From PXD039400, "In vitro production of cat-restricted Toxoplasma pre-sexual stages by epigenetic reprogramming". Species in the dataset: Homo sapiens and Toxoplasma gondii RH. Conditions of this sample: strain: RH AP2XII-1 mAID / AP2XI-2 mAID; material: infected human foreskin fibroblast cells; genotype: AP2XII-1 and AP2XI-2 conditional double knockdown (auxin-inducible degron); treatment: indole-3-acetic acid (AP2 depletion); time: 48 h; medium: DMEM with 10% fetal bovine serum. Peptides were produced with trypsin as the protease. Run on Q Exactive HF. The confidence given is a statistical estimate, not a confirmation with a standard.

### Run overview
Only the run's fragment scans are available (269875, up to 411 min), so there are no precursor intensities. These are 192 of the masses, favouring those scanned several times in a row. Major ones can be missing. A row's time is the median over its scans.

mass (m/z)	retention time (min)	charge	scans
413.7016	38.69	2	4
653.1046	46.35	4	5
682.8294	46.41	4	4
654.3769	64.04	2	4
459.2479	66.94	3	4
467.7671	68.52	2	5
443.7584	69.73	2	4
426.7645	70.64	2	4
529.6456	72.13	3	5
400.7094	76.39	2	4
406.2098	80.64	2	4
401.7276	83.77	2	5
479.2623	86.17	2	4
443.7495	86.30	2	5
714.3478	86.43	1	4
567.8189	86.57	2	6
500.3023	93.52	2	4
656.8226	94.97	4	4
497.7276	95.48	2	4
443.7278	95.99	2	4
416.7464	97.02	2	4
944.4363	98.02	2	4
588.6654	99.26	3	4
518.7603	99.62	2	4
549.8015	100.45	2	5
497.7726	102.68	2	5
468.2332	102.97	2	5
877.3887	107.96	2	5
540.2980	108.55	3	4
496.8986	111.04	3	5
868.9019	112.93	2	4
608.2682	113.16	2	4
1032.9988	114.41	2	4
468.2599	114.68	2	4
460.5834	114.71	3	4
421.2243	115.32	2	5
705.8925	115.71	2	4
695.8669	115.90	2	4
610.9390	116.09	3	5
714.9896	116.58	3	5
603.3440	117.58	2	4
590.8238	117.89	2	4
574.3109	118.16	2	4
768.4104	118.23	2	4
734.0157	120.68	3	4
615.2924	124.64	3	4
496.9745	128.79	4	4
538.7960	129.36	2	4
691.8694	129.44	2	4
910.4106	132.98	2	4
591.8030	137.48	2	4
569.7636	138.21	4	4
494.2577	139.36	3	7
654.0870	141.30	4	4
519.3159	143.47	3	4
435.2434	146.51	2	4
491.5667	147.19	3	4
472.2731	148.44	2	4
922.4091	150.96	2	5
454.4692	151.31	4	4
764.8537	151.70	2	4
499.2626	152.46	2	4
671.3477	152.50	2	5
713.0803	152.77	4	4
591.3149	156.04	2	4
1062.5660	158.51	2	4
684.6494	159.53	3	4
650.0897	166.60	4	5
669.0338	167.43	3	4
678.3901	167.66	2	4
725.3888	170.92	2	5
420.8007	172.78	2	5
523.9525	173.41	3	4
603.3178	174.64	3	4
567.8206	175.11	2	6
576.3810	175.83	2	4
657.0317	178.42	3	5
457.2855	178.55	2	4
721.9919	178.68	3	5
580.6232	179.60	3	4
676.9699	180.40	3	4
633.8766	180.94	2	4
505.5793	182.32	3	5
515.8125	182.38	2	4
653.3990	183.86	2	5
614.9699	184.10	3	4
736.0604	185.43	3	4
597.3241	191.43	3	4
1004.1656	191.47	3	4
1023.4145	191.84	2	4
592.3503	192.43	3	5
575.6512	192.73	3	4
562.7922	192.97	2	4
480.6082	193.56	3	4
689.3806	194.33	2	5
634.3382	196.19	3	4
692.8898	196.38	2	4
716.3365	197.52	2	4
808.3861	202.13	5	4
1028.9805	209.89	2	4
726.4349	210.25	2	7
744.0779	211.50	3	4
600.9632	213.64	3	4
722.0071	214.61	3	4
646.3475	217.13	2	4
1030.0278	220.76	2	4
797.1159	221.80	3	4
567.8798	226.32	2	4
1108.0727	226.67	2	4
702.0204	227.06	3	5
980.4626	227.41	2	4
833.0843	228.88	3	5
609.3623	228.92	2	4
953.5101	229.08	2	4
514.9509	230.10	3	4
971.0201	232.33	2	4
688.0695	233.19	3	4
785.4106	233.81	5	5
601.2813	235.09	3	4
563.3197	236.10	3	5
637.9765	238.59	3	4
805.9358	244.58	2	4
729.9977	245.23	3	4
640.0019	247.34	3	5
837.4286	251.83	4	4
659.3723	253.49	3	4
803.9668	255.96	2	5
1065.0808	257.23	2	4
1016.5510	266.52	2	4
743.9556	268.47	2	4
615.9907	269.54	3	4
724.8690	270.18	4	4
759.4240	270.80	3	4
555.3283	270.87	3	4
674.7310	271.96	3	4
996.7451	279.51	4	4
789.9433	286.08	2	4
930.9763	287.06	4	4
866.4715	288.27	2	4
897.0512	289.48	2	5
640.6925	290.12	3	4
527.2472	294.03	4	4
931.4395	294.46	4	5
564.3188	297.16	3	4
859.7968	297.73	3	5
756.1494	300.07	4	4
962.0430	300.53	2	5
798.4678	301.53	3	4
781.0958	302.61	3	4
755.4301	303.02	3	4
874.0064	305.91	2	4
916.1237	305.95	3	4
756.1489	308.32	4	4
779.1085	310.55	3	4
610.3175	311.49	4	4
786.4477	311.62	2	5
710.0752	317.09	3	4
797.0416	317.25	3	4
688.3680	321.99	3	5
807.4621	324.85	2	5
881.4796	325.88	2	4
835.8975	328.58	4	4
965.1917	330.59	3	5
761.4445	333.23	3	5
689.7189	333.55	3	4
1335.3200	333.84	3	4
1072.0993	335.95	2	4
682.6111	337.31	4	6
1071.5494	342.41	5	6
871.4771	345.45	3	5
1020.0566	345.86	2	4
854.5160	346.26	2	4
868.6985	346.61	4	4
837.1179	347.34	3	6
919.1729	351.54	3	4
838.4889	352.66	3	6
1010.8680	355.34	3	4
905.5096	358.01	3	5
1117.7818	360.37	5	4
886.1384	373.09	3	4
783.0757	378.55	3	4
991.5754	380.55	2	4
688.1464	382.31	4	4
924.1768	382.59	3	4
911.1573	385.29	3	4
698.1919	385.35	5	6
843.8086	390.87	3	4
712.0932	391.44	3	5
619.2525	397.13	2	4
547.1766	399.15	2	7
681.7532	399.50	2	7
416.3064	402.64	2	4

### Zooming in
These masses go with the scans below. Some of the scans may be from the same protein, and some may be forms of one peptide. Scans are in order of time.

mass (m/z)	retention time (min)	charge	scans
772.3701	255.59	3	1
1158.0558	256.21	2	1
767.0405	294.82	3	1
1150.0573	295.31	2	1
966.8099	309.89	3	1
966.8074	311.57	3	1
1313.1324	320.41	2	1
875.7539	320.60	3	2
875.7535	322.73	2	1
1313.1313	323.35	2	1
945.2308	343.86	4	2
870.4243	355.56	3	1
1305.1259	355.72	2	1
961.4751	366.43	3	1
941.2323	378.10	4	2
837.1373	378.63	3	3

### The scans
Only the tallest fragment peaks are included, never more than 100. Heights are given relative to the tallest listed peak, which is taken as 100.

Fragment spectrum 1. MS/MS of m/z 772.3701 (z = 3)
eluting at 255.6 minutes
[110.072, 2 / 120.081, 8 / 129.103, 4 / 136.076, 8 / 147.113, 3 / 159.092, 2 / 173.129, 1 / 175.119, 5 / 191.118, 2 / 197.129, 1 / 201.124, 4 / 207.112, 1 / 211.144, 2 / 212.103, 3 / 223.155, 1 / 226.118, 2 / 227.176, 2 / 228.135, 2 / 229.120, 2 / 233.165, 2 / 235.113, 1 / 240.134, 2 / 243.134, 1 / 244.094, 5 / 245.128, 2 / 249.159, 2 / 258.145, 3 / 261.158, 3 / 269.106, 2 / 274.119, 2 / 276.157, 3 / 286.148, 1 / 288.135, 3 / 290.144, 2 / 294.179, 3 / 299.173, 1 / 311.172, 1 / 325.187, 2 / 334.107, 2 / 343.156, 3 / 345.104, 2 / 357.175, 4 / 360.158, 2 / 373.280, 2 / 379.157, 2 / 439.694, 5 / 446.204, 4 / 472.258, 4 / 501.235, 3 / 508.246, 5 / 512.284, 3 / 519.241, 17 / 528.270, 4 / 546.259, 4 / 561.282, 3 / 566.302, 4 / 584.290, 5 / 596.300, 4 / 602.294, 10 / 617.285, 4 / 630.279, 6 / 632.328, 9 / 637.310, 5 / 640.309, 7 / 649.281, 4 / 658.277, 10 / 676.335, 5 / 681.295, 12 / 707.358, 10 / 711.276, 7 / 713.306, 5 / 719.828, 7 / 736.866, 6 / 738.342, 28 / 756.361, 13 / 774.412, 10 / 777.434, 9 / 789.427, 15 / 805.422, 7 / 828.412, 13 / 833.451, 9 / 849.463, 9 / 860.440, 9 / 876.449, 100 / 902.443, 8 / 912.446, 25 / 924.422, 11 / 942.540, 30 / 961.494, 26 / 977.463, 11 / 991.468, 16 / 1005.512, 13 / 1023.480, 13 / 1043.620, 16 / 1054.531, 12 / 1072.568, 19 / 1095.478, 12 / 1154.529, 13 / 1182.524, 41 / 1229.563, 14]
Sequence: VC(cam)TALGM(ox)EVLAYDPFINEEK
Confidence: probable
Source protein: D-3-phosphoglycerate dehydrogenase (BN1205_091750, B9PNE7, Toxoplasma gondii)
Interpreted peaks: y(7) (876.449) | y(4) (519.241) | y(8) (991.468) | y(9) (1154.529) | b(6) (602.294) | y(5) (632.328) | Imm-F (120.081) | Imm-Y (136.076) | b(6)-H2O (584.290) | int(INE) (357.175) | int(C(cam)TAL) (446.204) | int(PFIN) (472.258) | y(1)-H2O (129.103) | y(4)-H2O (501.235) | y(1) (147.113) | y(2)-H2O (258.145) | y(2) (276.157) | int(GM(ox)E) (334.107) | int(DPF) (360.158)

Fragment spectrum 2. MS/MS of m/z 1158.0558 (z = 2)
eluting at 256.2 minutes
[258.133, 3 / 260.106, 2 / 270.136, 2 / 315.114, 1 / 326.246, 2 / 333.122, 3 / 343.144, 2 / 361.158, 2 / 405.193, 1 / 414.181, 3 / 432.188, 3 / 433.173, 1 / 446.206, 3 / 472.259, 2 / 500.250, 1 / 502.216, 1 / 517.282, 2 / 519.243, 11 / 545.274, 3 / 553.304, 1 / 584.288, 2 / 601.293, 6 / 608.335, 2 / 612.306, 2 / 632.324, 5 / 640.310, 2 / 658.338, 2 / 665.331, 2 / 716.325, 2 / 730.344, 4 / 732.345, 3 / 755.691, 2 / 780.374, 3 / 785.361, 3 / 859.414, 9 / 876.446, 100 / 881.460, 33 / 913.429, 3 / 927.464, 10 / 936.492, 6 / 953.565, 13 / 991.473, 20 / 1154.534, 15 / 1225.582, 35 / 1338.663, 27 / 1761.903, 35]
Same neutral mass as scan 1, at another charge. Shared peaks include scan 1's y(4), y(5), y(7), y(8) and y(9).
Sequence: VC(cam)TALGM(ox)EVLAYDPFINEEK
Confidence: confident
Source protein: D-3-phosphoglycerate dehydrogenase (BN1205_091750, B9PNE7, Toxoplasma gondii)
Interpreted peaks: y(7) (876.446) | y(10) (1225.582) | y(11) (1338.663) | y(8) (991.473) | y(9) (1154.534) | y(4) (519.243) | y(7)-NH3 (859.414) | y(5) (632.324) | int(PFINEE) (730.344) | b(5) (545.274) | b(4)-H2O (414.181) | int(C(cam)TA) (333.122) | int(C(cam)TAL) (446.206) | b(4) (432.188) | a(5) (517.282) | int(PFIN) (472.259) | b(3)-H2O (343.144) | b(3) (361.158) | b(2) (260.106) | b(6)-H2O (584.288) | int(GM(ox)EV) (433.173) | y(3) (405.193) | int(C(cam)TA-H2O) (315.114) | y(4)-NH3 (502.216)

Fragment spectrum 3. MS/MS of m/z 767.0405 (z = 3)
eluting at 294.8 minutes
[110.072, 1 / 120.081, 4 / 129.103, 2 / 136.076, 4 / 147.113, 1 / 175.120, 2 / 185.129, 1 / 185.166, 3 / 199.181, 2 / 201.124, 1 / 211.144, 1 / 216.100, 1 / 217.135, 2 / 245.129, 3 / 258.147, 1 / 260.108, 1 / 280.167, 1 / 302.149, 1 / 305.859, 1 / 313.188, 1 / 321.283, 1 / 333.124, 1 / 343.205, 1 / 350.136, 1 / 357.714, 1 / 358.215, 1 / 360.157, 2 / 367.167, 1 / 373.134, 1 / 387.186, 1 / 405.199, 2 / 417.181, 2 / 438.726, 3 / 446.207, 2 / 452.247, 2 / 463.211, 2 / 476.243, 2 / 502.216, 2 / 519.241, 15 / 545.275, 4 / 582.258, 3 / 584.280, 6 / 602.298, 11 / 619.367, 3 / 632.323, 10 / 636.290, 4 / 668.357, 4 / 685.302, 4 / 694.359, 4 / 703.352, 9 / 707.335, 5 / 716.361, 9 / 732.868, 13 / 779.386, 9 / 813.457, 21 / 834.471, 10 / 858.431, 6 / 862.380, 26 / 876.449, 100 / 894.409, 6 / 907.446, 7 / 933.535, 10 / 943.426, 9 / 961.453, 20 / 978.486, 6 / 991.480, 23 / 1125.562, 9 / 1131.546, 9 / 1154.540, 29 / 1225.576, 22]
Relative to scan 1, this peptide measures about 15.99 Da lighter. The peaks in common include scan 1's b(6), y(1), y(4), y(5), y(7), y(8) and y(9).
Sequence: VC(cam)TALGMEVLAYDPFINEEK
Confidence: confident
Source protein: D-3-phosphoglycerate dehydrogenase (BN1205_091750, B9PNE7, Toxoplasma gondii)
Interpreted peaks: y(7) (876.449) | y(9) (1154.540) | b(8) (862.380) | y(8) (991.480) | y(10) (1225.576) | b(9) (961.453) | y(4) (519.241) | b(6) (602.298) | y(5) (632.323) | y(6) (779.386) | y(7)-H2O (858.431) | b(6)-H2O (584.280) | Imm-Y (136.076) | Imm-F (120.081) | b(5) (545.275) | y(7)(2+) (438.726) | int(PF) (245.129) | y(4)-NH3 (502.216) | int(GMEV) (417.181) | y(1)-H2O (129.103) | int(MEV) (360.157) | int(PF-CO) (217.135) | int(C(cam)TAL) (446.207) | y(3) (405.199) | y(1) (147.113) | int(PFI) (358.215) | b(2) (260.108) | int(NEE) (373.134) | int(AL) (185.129) | y(3)-H2O (387.186) | int(AYD) (350.136) | y(2)-H2O (258.147) | int(C(cam)TA) (333.124)

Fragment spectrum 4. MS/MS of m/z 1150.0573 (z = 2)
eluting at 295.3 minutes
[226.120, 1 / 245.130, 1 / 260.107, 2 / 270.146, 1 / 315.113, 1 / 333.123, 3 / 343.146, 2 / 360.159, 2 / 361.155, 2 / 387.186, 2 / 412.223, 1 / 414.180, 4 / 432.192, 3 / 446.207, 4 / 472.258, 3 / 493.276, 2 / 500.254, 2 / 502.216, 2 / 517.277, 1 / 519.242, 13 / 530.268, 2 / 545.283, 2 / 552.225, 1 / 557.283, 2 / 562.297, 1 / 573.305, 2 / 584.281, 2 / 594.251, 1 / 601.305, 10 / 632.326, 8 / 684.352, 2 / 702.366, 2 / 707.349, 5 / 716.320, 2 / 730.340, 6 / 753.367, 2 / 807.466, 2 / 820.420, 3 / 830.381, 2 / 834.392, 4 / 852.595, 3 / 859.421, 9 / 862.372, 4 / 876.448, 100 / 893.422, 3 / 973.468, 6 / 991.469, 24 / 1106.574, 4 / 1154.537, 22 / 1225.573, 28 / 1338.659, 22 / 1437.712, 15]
Same neutral mass as scan 3, in a different charge state and at about the same time. Shared peaks include that scan's b(2), y(4), y(5), y(7), y(8), y(9) and y(10).
Sequence: VC(cam)TALGMEVLAYDPFINEEK
Confidence: confident
Source protein: D-3-phosphoglycerate dehydrogenase (BN1205_091750, B9PNE7, Toxoplasma gondii)
Interpreted peaks: y(7) (876.448) | y(10) (1225.573) | y(8) (991.469) | y(11) (1338.659) | y(9) (1154.537) | y(4) (519.242) | y(7)-NH3 (859.421) | y(5) (632.326) | int(PFINEE) (730.340) | y(8)-H2O (973.468) | int(C(cam)TAL) (446.207) | b(4)-H2O (414.180) | int(PFIN) (472.258) | b(4) (432.192) | int(C(cam)TA) (333.123) | b(6)-H2O (584.281) | b(3) (361.155) | int(MEV) (360.159) | y(3)-H2O (387.186) | b(3)-H2O (343.146) | y(4)-NH3 (502.216) | b(2) (260.107) | int(PF) (245.130) | int(C(cam)TA-H2O) (315.113)

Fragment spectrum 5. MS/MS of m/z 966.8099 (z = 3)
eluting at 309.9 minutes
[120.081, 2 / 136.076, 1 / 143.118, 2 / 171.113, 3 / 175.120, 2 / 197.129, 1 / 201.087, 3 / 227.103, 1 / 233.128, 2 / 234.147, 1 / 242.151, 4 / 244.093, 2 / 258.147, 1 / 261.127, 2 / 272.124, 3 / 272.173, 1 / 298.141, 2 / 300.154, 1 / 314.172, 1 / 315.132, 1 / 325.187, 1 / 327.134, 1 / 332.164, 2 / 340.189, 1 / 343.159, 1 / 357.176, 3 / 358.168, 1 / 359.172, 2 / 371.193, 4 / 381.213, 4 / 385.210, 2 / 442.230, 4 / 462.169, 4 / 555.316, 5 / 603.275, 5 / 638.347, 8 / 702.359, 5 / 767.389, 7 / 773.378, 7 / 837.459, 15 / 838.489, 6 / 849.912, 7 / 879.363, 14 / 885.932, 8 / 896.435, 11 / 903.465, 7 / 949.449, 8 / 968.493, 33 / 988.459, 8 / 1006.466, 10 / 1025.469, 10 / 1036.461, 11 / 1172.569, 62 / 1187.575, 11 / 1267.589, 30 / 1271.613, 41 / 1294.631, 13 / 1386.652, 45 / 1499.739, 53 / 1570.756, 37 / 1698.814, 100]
Sequence: AVAEALM(ox)ANELAGAALDVFEEEKEFSK
Confidence: confident
Source protein: D-3-phosphoglycerate dehydrogenase (BN1205_091750, B9PNE7, Toxoplasma gondii)
Interpreted peaks: y(15) (1698.814) | y(9) (1172.569) | y(12) (1499.739) | y(11) (1386.652) | y(10) (1271.613) | y(13) (1570.756) | y(7) (896.435) | y(8) (1025.469) | y(5) (638.347) | y(6) (767.389) | b(8) (773.378) | y(15)(2+) (849.912) | b(7) (702.359) | b(6) (555.316) | b(4) (371.193) | b(3) (242.151) | y(3) (381.213) | b(5) (442.230) | int(AEA) (272.124) | int(AE) (201.087) | int(NEL) (357.176) | b(2) (171.113) | int(AEAL) (385.210) | a(2) (143.118) | Imm-F (120.081) | int(ALM(ox)) (332.164) | int(LM(ox)) (261.127) | int(NE) (244.093) | int(VAE) (300.154) | int(ANE) (315.132) | int(EAL) (314.172) | int(EK) (258.147) | y(2) (234.147)

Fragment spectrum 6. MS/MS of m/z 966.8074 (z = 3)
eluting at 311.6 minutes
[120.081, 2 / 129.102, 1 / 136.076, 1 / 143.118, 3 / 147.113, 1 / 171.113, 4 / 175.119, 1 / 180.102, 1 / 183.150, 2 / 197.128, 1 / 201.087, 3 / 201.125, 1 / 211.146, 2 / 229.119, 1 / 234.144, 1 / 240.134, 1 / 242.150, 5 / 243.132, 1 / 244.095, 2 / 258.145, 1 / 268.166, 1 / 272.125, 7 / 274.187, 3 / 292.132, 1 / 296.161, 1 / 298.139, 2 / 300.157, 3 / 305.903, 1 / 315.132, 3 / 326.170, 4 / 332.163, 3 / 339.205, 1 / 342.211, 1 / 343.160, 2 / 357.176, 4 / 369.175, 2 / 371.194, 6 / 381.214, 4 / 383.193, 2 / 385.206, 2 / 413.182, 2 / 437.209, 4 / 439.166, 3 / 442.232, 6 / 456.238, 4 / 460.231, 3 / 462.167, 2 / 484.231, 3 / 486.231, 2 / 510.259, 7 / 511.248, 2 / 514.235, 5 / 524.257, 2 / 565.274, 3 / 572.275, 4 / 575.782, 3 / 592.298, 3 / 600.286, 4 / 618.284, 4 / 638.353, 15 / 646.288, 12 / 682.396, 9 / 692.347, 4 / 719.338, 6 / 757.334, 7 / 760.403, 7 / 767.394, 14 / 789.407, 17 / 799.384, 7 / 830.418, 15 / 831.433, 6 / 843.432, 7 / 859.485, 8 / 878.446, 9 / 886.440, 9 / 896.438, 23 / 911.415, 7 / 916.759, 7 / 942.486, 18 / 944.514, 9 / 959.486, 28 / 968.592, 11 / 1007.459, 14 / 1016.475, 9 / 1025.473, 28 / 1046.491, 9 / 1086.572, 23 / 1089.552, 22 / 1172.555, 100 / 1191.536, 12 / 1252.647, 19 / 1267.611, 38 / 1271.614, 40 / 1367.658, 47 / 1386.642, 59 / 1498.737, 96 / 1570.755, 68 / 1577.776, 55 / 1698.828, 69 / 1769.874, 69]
Same precursor as scan 5, but 2 min later. Shared peaks include that scan's y(6), y(7), y(8), y(9), y(10), y(11), y(13) and y(15).
Sequence: AVAEALM(ox)ANELAGAALDVFEEEKEFSK
Confidence: confident
Source protein: D-3-phosphoglycerate dehydrogenase (BN1205_091750, B9PNE7, Toxoplasma gondii)
Interpreted peaks: y(9) (1172.555) | y(16) (1769.874) | y(15) (1698.828) | y(13) (1570.755) | y(11) (1386.642) | b(26)-H2O(2+) (1367.658) | y(10) (1271.614) | y(8) (1025.473) | y(7) (896.438) | y(5) (638.353) | y(8)-H2O (1007.459) | y(6) (767.394) | b(10) (1016.475) | y(4) (510.259) | int(AEA) (272.125) | b(5) (442.232) | b(4) (371.194) | b(3) (242.150) | y(3) (381.214) | b(2) (171.113) | int(NEL) (357.176) | int(AE) (201.087) | a(2) (143.118) | int(ALM(ox)) (332.163) | int(ANE) (315.132) | int(VAE) (300.157) | int(NE) (244.095) | int(M(ox)ANE) (462.167) | Imm-F (120.081) | int(AEAL) (385.206) | y(2) (234.144) | int(LD) (229.119) | int(LD-CO) (201.125) | y(1)-H2O (129.102) | y(1) (147.113) | int(EK-H2O) (240.134) | int(EK) (258.145) | int(EL) (243.132)

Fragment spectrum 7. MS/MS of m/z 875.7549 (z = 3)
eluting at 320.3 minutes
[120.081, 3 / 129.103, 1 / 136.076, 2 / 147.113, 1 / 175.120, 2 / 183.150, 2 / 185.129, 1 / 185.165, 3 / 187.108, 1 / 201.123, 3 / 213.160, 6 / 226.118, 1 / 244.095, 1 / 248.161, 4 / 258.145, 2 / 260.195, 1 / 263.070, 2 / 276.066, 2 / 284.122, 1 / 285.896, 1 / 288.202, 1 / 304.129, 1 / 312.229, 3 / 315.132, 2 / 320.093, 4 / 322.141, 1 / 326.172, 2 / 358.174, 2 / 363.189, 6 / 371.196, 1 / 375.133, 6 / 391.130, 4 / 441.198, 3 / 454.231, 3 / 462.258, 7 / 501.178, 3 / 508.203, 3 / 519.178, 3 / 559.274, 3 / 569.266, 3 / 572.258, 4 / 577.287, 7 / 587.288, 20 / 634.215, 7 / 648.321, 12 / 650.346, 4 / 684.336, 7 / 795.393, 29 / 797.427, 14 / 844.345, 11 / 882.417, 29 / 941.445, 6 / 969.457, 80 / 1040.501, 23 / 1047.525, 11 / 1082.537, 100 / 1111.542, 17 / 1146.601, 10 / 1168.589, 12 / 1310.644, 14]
Sequence: VLVC(cam)DPIDQAGM(ox)DILSSFADVDTK
Confidence: confident
Source protein: D-3-phosphoglycerate dehydrogenase (BN1205_091750, B9PNE7, Toxoplasma gondii)
Interpreted peaks: y(10) (1082.537) | y(9) (969.457) | y(7) (795.393) | y(8) (882.417) | b(9) (1040.501) | b(5) (587.288) | b(10) (1111.542) | y(12) (1310.644) | b(7) (797.427) | y(6) (648.321) | b(11) (1168.589) | y(5) (577.287) | b(6) (684.336) | y(4) (462.258) | y(3) (363.189) | b(2) (213.160) | int(VC(cam)D) (375.133) | y(2) (248.161) | int(GM(ox)D) (320.093) | int(AGM(ox)D) (391.130) | y(5)-H2O (559.274) | a(2) (185.165) | int(PIDQ) (454.231) | b(5)-H2O (569.266) | b(3) (312.229) | Imm-F (120.081) | int(LS) (201.123) | int(DPID) (441.198) | int(DPI) (326.172) | int(C(cam)D) (276.066) | int(M(ox)D) (263.070) | int(DQA) (315.132) | y(1)-H2O (129.103) | y(1) (147.113) | int(DQ) (244.095) | int(SSF-H2O) (304.129) | int(SSF) (322.141)

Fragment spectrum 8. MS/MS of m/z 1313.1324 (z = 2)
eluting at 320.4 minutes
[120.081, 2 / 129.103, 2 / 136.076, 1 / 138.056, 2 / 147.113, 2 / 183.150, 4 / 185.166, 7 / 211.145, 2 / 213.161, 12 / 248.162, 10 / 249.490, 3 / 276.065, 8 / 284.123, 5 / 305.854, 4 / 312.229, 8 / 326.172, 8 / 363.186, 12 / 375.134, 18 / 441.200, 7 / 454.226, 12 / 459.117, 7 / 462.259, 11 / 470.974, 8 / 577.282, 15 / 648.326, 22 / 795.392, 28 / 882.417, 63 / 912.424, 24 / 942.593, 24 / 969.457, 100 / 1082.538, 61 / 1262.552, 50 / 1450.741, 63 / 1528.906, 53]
Same neutral mass as scan 7, at another charge and at about the same time. Shared peaks include scan 7's y(3), y(4), y(5), y(6), y(7), y(8), y(9) and y(10).
Sequence: VLVC(cam)DPIDQAGM(ox)DILSSFADVDTK
Confidence: confident
Source protein: D-3-phosphoglycerate dehydrogenase (BN1205_091750, B9PNE7, Toxoplasma gondii)
Interpreted peaks: y(9) (969.457) | y(8) (882.417) | y(10) (1082.538) | y(7) (795.392) | y(6) (648.326) | int(VC(cam)D) (375.134) | y(5) (577.282) | b(2) (213.161) | y(3) (363.186) | y(4) (462.259) | y(2) (248.162) | b(3) (312.229) | int(C(cam)D) (276.065) | int(DPI) (326.172) | a(2) (185.166) | int(DPID) (441.200) | int(PI-CO) (183.150) | int(PI) (211.145) | y(1) (147.113) | Imm-F (120.081) | y(1)-H2O (129.103)

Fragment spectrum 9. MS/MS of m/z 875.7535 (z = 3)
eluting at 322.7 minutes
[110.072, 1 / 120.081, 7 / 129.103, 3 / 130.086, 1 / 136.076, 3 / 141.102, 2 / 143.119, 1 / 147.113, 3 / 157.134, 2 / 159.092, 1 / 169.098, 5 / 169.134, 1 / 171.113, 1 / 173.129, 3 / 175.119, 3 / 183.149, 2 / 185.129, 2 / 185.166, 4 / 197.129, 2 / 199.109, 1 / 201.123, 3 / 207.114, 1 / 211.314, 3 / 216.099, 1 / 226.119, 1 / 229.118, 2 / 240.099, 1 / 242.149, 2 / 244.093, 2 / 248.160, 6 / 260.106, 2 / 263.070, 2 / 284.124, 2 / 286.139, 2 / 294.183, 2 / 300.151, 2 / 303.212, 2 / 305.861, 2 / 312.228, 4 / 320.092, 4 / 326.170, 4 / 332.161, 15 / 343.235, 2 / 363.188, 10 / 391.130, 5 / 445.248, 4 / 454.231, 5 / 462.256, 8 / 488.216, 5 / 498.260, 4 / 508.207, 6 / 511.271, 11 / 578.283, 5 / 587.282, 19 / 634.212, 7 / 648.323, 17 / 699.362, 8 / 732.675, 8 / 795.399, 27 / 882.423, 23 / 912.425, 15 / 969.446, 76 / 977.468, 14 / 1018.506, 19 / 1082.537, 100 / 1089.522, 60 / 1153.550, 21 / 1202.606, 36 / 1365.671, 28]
Same precursor as scan 7, but 2 min later. Shared peaks include scan 7's y(2), y(3), y(4), y(6), y(7), y(8), y(9) and y(10).
Sequence: VLVC(cam)DPIDQAGM(ox)DILSSFADVDTK
Confidence: probable
Source protein: D-3-phosphoglycerate dehydrogenase (BN1205_091750, B9PNE7, Toxoplasma gondii)
Interpreted peaks: y(10) (1082.537) | y(9) (969.446) | y(7) (795.399) | y(8) (882.423) | b(5) (587.282) | y(6) (648.323) | y(3) (363.188) | y(4) (462.256) | Imm-F (120.081) | y(2) (248.160) | int(LVC(cam)D) (488.216) | int(PIDQ) (454.231) | int(AGM(ox)D) (391.130) | a(2) (185.166) | int(DPI) (326.170) | int(GM(ox)D) (320.092) | b(3) (312.228) | int(LS) (201.123) | y(1)-H2O (129.103) | y(1) (147.113) | int(LS-CO) (173.129) | int(M(ox)D) (263.070) | int(ID) (229.118) | int(DQ) (244.093) | int(VC(cam)) (260.106) | int(ADV) (286.139) | int(DQ-CO) (216.099) | y(1)-NH3 (130.086)

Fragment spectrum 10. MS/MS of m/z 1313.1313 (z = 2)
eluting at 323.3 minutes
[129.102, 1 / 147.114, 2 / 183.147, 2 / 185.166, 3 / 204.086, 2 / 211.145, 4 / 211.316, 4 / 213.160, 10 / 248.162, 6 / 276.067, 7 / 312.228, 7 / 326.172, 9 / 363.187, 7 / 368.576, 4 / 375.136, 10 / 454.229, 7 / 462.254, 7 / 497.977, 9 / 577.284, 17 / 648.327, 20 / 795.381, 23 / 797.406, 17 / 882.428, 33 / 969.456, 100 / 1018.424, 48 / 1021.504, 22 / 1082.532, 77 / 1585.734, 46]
Same precursor as scan 8, but 3 min later. Shared peaks include that scan's y(3), y(4), y(5), y(6), y(7), y(8), y(9) and y(10).
Sequence: VLVC(cam)DPIDQAGM(ox)DILSSFADVDTK
Confidence: confident
Source protein: D-3-phosphoglycerate dehydrogenase (BN1205_091750, B9PNE7, Toxoplasma gondii)
Interpreted peaks: y(9) (969.456) | y(10) (1082.532) | y(15) (1585.734) | y(8) (882.428) | y(7) (795.381) | y(6) (648.327) | y(5) (577.284) | b(2) (213.160) | int(VC(cam)D) (375.136) | int(DPI) (326.172) | y(4) (462.254) | int(C(cam)D) (276.067) | b(3) (312.228) | y(3) (363.187) | int(PIDQ) (454.229) | y(2) (248.162) | int(PI) (211.145) | a(2) (185.166) | y(1) (147.114) | y(1)-H2O (129.102)

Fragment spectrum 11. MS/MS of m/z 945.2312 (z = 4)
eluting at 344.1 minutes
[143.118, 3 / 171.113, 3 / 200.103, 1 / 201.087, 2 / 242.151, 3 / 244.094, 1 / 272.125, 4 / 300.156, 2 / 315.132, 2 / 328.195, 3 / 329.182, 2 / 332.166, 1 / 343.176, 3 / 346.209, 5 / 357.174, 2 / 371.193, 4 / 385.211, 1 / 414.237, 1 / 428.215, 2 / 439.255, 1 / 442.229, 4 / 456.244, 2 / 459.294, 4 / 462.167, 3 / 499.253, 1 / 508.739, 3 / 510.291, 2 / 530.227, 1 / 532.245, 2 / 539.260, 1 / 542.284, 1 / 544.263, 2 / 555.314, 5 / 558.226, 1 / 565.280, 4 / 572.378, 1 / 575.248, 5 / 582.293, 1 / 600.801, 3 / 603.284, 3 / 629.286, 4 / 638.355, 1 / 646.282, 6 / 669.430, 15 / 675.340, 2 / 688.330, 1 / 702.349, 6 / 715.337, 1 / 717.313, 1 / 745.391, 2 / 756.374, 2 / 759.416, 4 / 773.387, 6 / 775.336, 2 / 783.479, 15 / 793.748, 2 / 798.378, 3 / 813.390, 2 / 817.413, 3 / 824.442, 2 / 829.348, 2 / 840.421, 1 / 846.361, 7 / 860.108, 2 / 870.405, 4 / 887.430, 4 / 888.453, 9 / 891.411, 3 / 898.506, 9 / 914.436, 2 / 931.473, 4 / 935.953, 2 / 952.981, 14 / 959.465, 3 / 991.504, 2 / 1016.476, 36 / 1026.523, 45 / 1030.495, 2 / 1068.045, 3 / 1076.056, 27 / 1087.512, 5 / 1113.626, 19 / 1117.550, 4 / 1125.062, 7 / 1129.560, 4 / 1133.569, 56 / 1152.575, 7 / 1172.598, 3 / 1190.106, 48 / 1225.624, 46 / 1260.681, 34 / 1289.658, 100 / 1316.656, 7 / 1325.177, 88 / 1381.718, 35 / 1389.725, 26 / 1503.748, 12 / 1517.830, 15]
Relative to scan 5, the neutral mass is about 879.49 Da heavier. Shared peaks include scan 5's b(2), b(3), b(4), b(5), b(6), b(7) and b(8). Moved by the same mass, divided by the ion's charge: that scan's y(2) to 1113.626 (y(10) here), y(3) to 1260.681 (y(11) here), y(5) to 1517.830 (y(13) here), y(15)(2+) to 1289.658 (y(23)(2+) here).
Sequence: AVAEALM(ox)ANELAGAALDVFEEEKEFSKDNPLIQAK
Confidence: confident
Source protein: D-3-phosphoglycerate dehydrogenase (BN1205_091750, B9PNE7, Toxoplasma gondii)
Interpreted peaks: y(23)(2+) (1289.658) | y(24)(2+) (1325.177) | y(19)(2+) (1133.569) | y(20)(2+) (1190.106) | y(21)(2+) (1225.624) | y(17)(2+) (1026.523) | b(10) (1016.476) | y(25)(2+) (1381.718) | y(11) (1260.681) | y(18)(2+) (1076.056) | y(12) (1389.725) | y(10) (1113.626) | y(6) (669.430) | y(7) (783.479) | y(13) (1517.830) | y(16)(2+) (952.981) | y(15)(2+) (888.453) | y(8) (898.506) | y(19)-NH3(2+) (1125.062) | y(24)-NH3(2+) (1316.656) | b(7) (702.349) | b(8) (773.387) | b(6) (555.314) | y(3) (346.209) | y(13)(2+) (759.416) | b(4) (371.193) | b(9) (887.430) | b(9)-NH3 (870.405) | b(5) (442.229) | y(4) (459.294) | b(11) (1129.560) | int(AEA) (272.125) | int(M(ox)ANE) (462.167) | b(3) (242.151) | b(2) (171.113) | y(21)(3+) (817.413) | a(2) (143.118) | int(AE) (201.087) | y(3)-NH3 (329.182) | int(NEL) (357.174) | int(ANEL) (428.215) | y(23)(3+) (860.108) | int(VAE) (300.156) | int(ANE) (315.132) | a(8) (745.391) | y(20)(3+) (793.748) | b(7)-CH4SO (638.355) | int(ALM(ox)) (332.166) | int(NE) (244.094) | y(5) (572.378) | int(AEAL) (385.211) | int(QA) (200.103) | a(5) (414.237)

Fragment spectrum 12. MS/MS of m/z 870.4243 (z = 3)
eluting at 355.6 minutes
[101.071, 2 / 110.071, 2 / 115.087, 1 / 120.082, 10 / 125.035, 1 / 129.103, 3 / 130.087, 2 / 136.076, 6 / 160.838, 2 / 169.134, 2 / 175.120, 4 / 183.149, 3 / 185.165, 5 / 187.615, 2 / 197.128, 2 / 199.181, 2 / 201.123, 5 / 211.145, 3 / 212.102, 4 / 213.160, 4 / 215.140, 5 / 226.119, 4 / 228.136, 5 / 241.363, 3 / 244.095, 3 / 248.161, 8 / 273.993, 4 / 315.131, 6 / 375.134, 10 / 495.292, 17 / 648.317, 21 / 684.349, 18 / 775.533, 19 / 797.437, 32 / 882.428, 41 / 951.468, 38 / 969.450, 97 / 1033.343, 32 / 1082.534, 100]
Compared with scan 9, the neutral mass is about 15.99 Da lighter. Shared peaks include scan 9's y(2), y(6), y(8), y(9) and y(10).
Sequence: VLVC(cam)DPIDQAGMDILSSFADVDTK
Confidence: probable
Source protein: D-3-phosphoglycerate dehydrogenase (BN1205_091750, B9PNE7, Toxoplasma gondii)
Interpreted peaks: y(10) (1082.534) | y(9) (969.450) | y(8) (882.428) | b(7) (797.437) | y(6) (648.317) | b(6) (684.349) | Imm-F (120.082) | int(VC(cam)D) (375.134) | y(2) (248.161) | int(DQA) (315.131) | a(2) (185.165) | int(LS) (201.123) | b(2) (213.160) | int(PI-CO) (183.149) | y(1)-H2O (129.103) | int(DQ) (244.095) | int(PI) (211.145) | y(1)-NH3 (130.087) | Imm-Q (101.071)

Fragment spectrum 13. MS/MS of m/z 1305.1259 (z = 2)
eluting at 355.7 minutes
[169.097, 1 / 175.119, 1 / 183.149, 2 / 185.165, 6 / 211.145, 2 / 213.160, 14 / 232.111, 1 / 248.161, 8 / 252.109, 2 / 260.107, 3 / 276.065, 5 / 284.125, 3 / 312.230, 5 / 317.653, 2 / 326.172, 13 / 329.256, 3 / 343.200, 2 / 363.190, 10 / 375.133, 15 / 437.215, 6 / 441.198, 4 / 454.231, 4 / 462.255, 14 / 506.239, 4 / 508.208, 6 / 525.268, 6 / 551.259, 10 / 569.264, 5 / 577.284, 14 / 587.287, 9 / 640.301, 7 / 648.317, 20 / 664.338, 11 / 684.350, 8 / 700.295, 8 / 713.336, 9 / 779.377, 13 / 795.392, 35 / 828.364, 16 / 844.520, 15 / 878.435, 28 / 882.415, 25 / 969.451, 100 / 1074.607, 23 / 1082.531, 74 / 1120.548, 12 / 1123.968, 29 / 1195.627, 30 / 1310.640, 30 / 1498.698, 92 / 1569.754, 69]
Same neutral mass as scan 12, in a different charge state and at about the same time. Shared peaks include scan 12's b(2), b(6), y(2), y(6), y(8), y(9) and y(10).
Sequence: VLVC(cam)DPIDQAGMDILSSFADVDTK
Confidence: confident
Source protein: D-3-phosphoglycerate dehydrogenase (BN1205_091750, B9PNE7, Toxoplasma gondii)
Interpreted peaks: y(9) (969.451) | y(14) (1498.698) | y(10) (1082.531) | y(15) (1569.754) | y(7) (795.392) | y(12) (1310.640) | y(11) (1195.627) | y(8) (882.415) | y(6) (648.317) | int(VC(cam)D) (375.133) | y(5) (577.284) | b(2) (213.160) | y(4) (462.255) | int(DPI) (326.172) | y(3) (363.190) | b(5) (587.287) | b(6) (684.350) | y(2) (248.161) | int(PIDQA) (525.268) | a(2) (185.165) | int(C(cam)D) (276.065) | b(3) (312.230) | int(DPID) (441.198) | int(PIDQ) (454.231) | int(VC(cam)) (260.107) | int(PI-CO) (183.149) | int(PI) (211.145) | int(VC(cam)-CO) (232.111)

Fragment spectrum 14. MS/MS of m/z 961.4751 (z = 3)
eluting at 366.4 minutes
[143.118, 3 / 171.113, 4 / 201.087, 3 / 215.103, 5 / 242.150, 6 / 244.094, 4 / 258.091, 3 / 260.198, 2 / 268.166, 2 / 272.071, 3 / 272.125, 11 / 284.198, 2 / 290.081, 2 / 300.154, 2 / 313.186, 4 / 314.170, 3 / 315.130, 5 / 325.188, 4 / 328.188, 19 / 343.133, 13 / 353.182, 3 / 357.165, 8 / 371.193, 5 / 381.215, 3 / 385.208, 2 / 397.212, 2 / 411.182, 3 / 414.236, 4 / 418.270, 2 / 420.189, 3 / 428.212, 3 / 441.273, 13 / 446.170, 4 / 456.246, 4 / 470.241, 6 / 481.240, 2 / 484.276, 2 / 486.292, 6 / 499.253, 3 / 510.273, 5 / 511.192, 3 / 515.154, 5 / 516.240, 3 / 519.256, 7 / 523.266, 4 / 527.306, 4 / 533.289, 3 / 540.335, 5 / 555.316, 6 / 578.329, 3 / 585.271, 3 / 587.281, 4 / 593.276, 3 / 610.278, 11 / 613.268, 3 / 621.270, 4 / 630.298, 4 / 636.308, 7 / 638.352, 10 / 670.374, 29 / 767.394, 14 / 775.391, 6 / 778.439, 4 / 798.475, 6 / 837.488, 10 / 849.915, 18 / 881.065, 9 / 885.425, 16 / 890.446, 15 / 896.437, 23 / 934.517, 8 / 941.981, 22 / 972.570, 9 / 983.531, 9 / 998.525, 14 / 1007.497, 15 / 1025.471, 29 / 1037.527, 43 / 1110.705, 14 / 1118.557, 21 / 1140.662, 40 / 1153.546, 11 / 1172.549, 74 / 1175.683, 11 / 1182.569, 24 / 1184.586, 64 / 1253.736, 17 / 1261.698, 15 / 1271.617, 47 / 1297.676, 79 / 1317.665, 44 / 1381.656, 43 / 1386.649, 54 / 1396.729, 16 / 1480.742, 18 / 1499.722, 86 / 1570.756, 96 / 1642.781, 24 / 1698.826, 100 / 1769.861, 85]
Against scan 6, the neutral mass is about 16.00 Da lighter. The peaks in common include scan 6's y(7), y(8), y(9), y(10), y(11), y(13), y(15) and y(16).
Sequence: AVAEALMANELAGAALDVFEEEKEFSK
Confidence: confident
Source protein: D-3-phosphoglycerate dehydrogenase (BN1205_091750, B9PNE7, Toxoplasma gondii)
Interpreted peaks: y(15) (1698.826) | y(13) (1570.756) | y(12) (1499.722) | y(16) (1769.861) | y(9) (1172.549) | y(11) (1386.649) | y(10) (1271.617) | y(8) (1025.471) | y(7) (896.437) | y(17)(2+) (941.981) | int(LDV) (328.188) | y(15)(2+) (849.915) | y(6) (767.394) | int(AEA) (272.125) | y(5) (638.352) | y(10)(2+) (636.308) | b(6) (555.316) | b(3) (242.150) | b(4) (371.193) | int(ANE) (315.130) | int(DV) (215.103) | b(2) (171.113) | int(MANE) (446.170) | int(NE) (244.094) | int(LAGA) (313.186) | int(AE) (201.087) | b(4)-H2O (353.182) | y(3) (381.215) | a(2) (143.118) | int(ANEL) (428.212) | int(EAL) (314.170) | int(AEAL) (385.208) | int(VAE) (300.154)

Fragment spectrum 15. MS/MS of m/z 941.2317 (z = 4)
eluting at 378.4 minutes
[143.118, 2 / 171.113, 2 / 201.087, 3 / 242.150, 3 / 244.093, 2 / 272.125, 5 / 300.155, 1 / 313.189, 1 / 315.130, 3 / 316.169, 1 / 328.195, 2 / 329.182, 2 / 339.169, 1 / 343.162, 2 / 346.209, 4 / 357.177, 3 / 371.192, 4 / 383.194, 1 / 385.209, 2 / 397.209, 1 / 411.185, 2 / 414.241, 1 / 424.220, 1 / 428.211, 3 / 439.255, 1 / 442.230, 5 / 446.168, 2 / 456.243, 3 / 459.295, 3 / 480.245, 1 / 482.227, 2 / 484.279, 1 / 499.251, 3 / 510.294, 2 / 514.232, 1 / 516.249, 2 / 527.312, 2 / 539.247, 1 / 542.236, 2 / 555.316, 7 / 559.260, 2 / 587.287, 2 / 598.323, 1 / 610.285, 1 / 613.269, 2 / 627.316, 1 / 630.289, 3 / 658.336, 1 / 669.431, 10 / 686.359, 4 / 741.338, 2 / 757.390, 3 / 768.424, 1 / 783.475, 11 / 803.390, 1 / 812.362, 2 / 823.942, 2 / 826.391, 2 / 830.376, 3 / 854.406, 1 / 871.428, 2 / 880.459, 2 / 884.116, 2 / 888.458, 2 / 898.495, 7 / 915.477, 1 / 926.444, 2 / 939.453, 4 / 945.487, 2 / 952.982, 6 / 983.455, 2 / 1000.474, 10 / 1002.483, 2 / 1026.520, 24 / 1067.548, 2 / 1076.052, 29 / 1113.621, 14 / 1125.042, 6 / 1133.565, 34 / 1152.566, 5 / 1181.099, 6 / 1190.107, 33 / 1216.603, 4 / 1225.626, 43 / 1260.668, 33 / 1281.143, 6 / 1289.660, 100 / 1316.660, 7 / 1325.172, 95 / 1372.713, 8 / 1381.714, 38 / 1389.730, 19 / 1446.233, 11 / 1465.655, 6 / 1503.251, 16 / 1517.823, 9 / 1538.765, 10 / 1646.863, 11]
Against scan 11, this peptide measures about 16.00 Da lighter. The peaks in common include scan 11's y(17)(2+), y(18)(2+), y(19)(2+), y(20)(2+), y(21)(2+), y(23)(2+), y(24)(2+) and y(25)(2+). Moved by the same mass: that scan's b(7) to 686.359, b(8) to 757.390, b(9) to 871.428, b(10) to 1000.474.
Sequence: AVAEALMANELAGAALDVFEEEKEFSKDNPLIQAK
Confidence: confident
Source protein: D-3-phosphoglycerate dehydrogenase (BN1205_091750, B9PNE7, Toxoplasma gondii)
Interpreted peaks: y(23)(2+) (1289.660) | y(24)(2+) (1325.172) | y(21)(2+) (1225.626) | y(25)(2+) (1381.714) | y(19)(2+) (1133.565) | y(20)(2+) (1190.107) | y(18)(2+) (1076.052) | y(17)(2+) (1026.520) | y(12) (1389.730) | y(27)(2+) (1503.251) | y(10) (1113.621) | y(14) (1646.863) | y(7) (783.475) | y(26)(2+) (1446.233) | y(28)(2+) (1538.765) | b(10) (1000.474) | y(6) (669.431) | y(13) (1517.823) | y(12)-NH3 (1372.713) | y(8) (898.495) | y(24)-NH3(2+) (1316.660) | b(6) (555.316) | y(16)(2+) (952.982) | y(20)-H2O(2+) (1181.099) | y(23)-NH3(2+) (1281.143) | y(19)-NH3(2+) (1125.042) | int(AEA) (272.125) | b(5) (442.230) | b(4) (371.192) | y(3) (346.209) | y(21)-H2O(2+) (1216.603) | b(7) (686.359) | b(8) (757.390) | int(ANE) (315.130) | y(4) (459.295) | int(ANEL) (428.211) | b(3) (242.150) | int(AE) (201.087) | int(NEL) (357.177) | int(MANE) (446.168) | y(14)(2+) (823.942) | b(2) (171.113) | int(AEAL) (385.209) | int(NE) (244.093) | a(2) (143.118) | b(10)-NH3 (983.455) | y(15)(2+) (888.458) | y(3)-NH3 (329.182) | y(18)-NH3(2+) (1067.548) | b(9) (871.428) | b(9)-NH3 (854.406) | int(NEL-H2O) (339.169) | int(VAE) (300.155) | b(5)-H2O (424.220) | int(IQA) (313.189) | int(ALM) (316.169)

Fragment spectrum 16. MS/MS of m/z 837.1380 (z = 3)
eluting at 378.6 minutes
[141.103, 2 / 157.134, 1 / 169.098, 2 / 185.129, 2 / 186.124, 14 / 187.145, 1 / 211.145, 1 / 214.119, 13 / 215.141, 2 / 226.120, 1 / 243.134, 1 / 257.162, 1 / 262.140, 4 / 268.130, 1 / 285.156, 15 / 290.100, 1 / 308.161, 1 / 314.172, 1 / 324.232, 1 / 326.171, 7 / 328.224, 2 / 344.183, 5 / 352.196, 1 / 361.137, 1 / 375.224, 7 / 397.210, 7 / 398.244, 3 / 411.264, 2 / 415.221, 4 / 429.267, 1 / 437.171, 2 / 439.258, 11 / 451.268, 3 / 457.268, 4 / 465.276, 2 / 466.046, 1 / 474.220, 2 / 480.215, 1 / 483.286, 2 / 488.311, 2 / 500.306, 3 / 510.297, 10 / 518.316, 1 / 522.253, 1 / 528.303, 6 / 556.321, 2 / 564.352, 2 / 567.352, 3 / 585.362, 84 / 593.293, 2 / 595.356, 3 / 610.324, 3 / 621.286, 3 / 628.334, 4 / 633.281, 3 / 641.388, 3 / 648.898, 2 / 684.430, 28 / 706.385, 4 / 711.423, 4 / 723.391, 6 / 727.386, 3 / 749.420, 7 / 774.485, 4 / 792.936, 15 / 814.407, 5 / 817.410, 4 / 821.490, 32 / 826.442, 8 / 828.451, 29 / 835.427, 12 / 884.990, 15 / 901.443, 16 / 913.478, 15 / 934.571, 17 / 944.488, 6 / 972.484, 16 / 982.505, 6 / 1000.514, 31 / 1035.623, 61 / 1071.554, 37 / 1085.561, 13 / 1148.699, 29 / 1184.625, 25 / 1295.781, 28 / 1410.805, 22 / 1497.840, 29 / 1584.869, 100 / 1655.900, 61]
Sequence: NVALETLLASSDFITLHVPLLDK
Confidence: confident
Source protein: D-3-phosphoglycerate dehydrogenase (BN1205_091750, B9PNE7, Toxoplasma gondii)
Interpreted peaks: y(14) (1584.869) | y(5) (585.362) | y(9) (1035.623) | y(15) (1655.900) | y(7) (821.490) | y(13) (1497.840) | y(10) (1148.699) | y(15)(2+) (828.451) | y(6) (684.430) | y(11) (1295.781) | y(12) (1410.805) | y(8) (934.571) | y(16)(2+) (884.990) | y(14)(2+) (792.936) | b(17)(2+) (913.478) | b(3) (285.156) | a(2) (186.124) | b(2) (214.119) | int(PLLD) (439.258) | int(LET-H2O) (326.171) | y(3) (375.224) | y(13)(2+) (749.420) | int(LET) (344.183) | y(2) (262.140) | b(6) (628.334) | int(ALET) (415.221) | int(LETL) (457.268) | b(4) (398.244) | b(6)-H2O (610.324) | y(5)-H2O (567.352) | int(TLHV) (451.268) | int(TL) (215.141) | int(AL) (185.129) | int(SSDF) (437.171) | int(TLL) (328.224) | y(4) (488.311) | b(3)-NH3 (268.130) | y(9)(2+) (518.316) | int(ALE) (314.172) | int(TLH) (352.196) | int(PL) (211.145) | int(ASSD) (361.137) | int(SSD) (290.100) | int(LE) (243.134) | int(AL-CO) (157.134) | int(TL-CO) (187.145) | a(3) (257.162)

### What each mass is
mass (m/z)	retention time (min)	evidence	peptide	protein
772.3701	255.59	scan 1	VC(cam)TALGM(ox)EVLAYDPFINEEK	D-3-phosphoglycerate dehydrogenase (B9PNE7)
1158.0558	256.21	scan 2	VC(cam)TALGM(ox)EVLAYDPFINEEK	D-3-phosphoglycerate dehydrogenase (B9PNE7)
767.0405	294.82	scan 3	VC(cam)TALGMEVLAYDPFINEEK	D-3-phosphoglycerate dehydrogenase (B9PNE7)
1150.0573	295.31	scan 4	VC(cam)TALGMEVLAYDPFINEEK	D-3-phosphoglycerate dehydrogenase (B9PNE7)
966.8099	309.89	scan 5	AVAEALM(ox)ANELAGAALDVFEEEKEFSK	D-3-phosphoglycerate dehydrogenase (B9PNE7)
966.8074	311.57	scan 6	AVAEALM(ox)ANELAGAALDVFEEEKEFSK	D-3-phosphoglycerate dehydrogenase (B9PNE7)
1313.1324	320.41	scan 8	VLVC(cam)DPIDQAGM(ox)DILSSFADVDTK	D-3-phosphoglycerate dehydrogenase (B9PNE7)
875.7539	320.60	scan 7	VLVC(cam)DPIDQAGM(ox)DILSSFADVDTK	D-3-phosphoglycerate dehydrogenase (B9PNE7)
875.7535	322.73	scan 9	VLVC(cam)DPIDQAGM(ox)DILSSFADVDTK	D-3-phosphoglycerate dehydrogenase (B9PNE7)
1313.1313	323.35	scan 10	VLVC(cam)DPIDQAGM(ox)DILSSFADVDTK	D-3-phosphoglycerate dehydrogenase (B9PNE7)
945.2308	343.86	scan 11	AVAEALM(ox)ANELAGAALDVFEEEKEFSKDNPLIQAK	D-3-phosphoglycerate dehydrogenase (B9PNE7)
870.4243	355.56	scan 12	VLVC(cam)DPIDQAGMDILSSFADVDTK	D-3-phosphoglycerate dehydrogenase (B9PNE7)
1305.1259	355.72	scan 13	VLVC(cam)DPIDQAGMDILSSFADVDTK	D-3-phosphoglycerate dehydrogenase (B9PNE7)
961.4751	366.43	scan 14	AVAEALMANELAGAALDVFEEEKEFSK	D-3-phosphoglycerate dehydrogenase (B9PNE7)
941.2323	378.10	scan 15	AVAEALMANELAGAALDVFEEEKEFSKDNPLIQAK	D-3-phosphoglycerate dehydrogenase (B9PNE7)
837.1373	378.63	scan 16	NVALETLLASSDFITLHVPLLDK	D-3-phosphoglycerate dehydrogenase (B9PNE7)

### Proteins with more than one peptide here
- Scans 1, 2, 3, 4, 5, 6, 7, 8, 9, 10, 11, 12, 13, 14, 15 and 16: 5 peptides of D-3-phosphoglycerate dehydrogenase (BN1205_091750, B9PNE7, Toxoplasma gondii). These scans cover residues 18-41, 171-190, 198-220 and 252-286 of its 604 residues.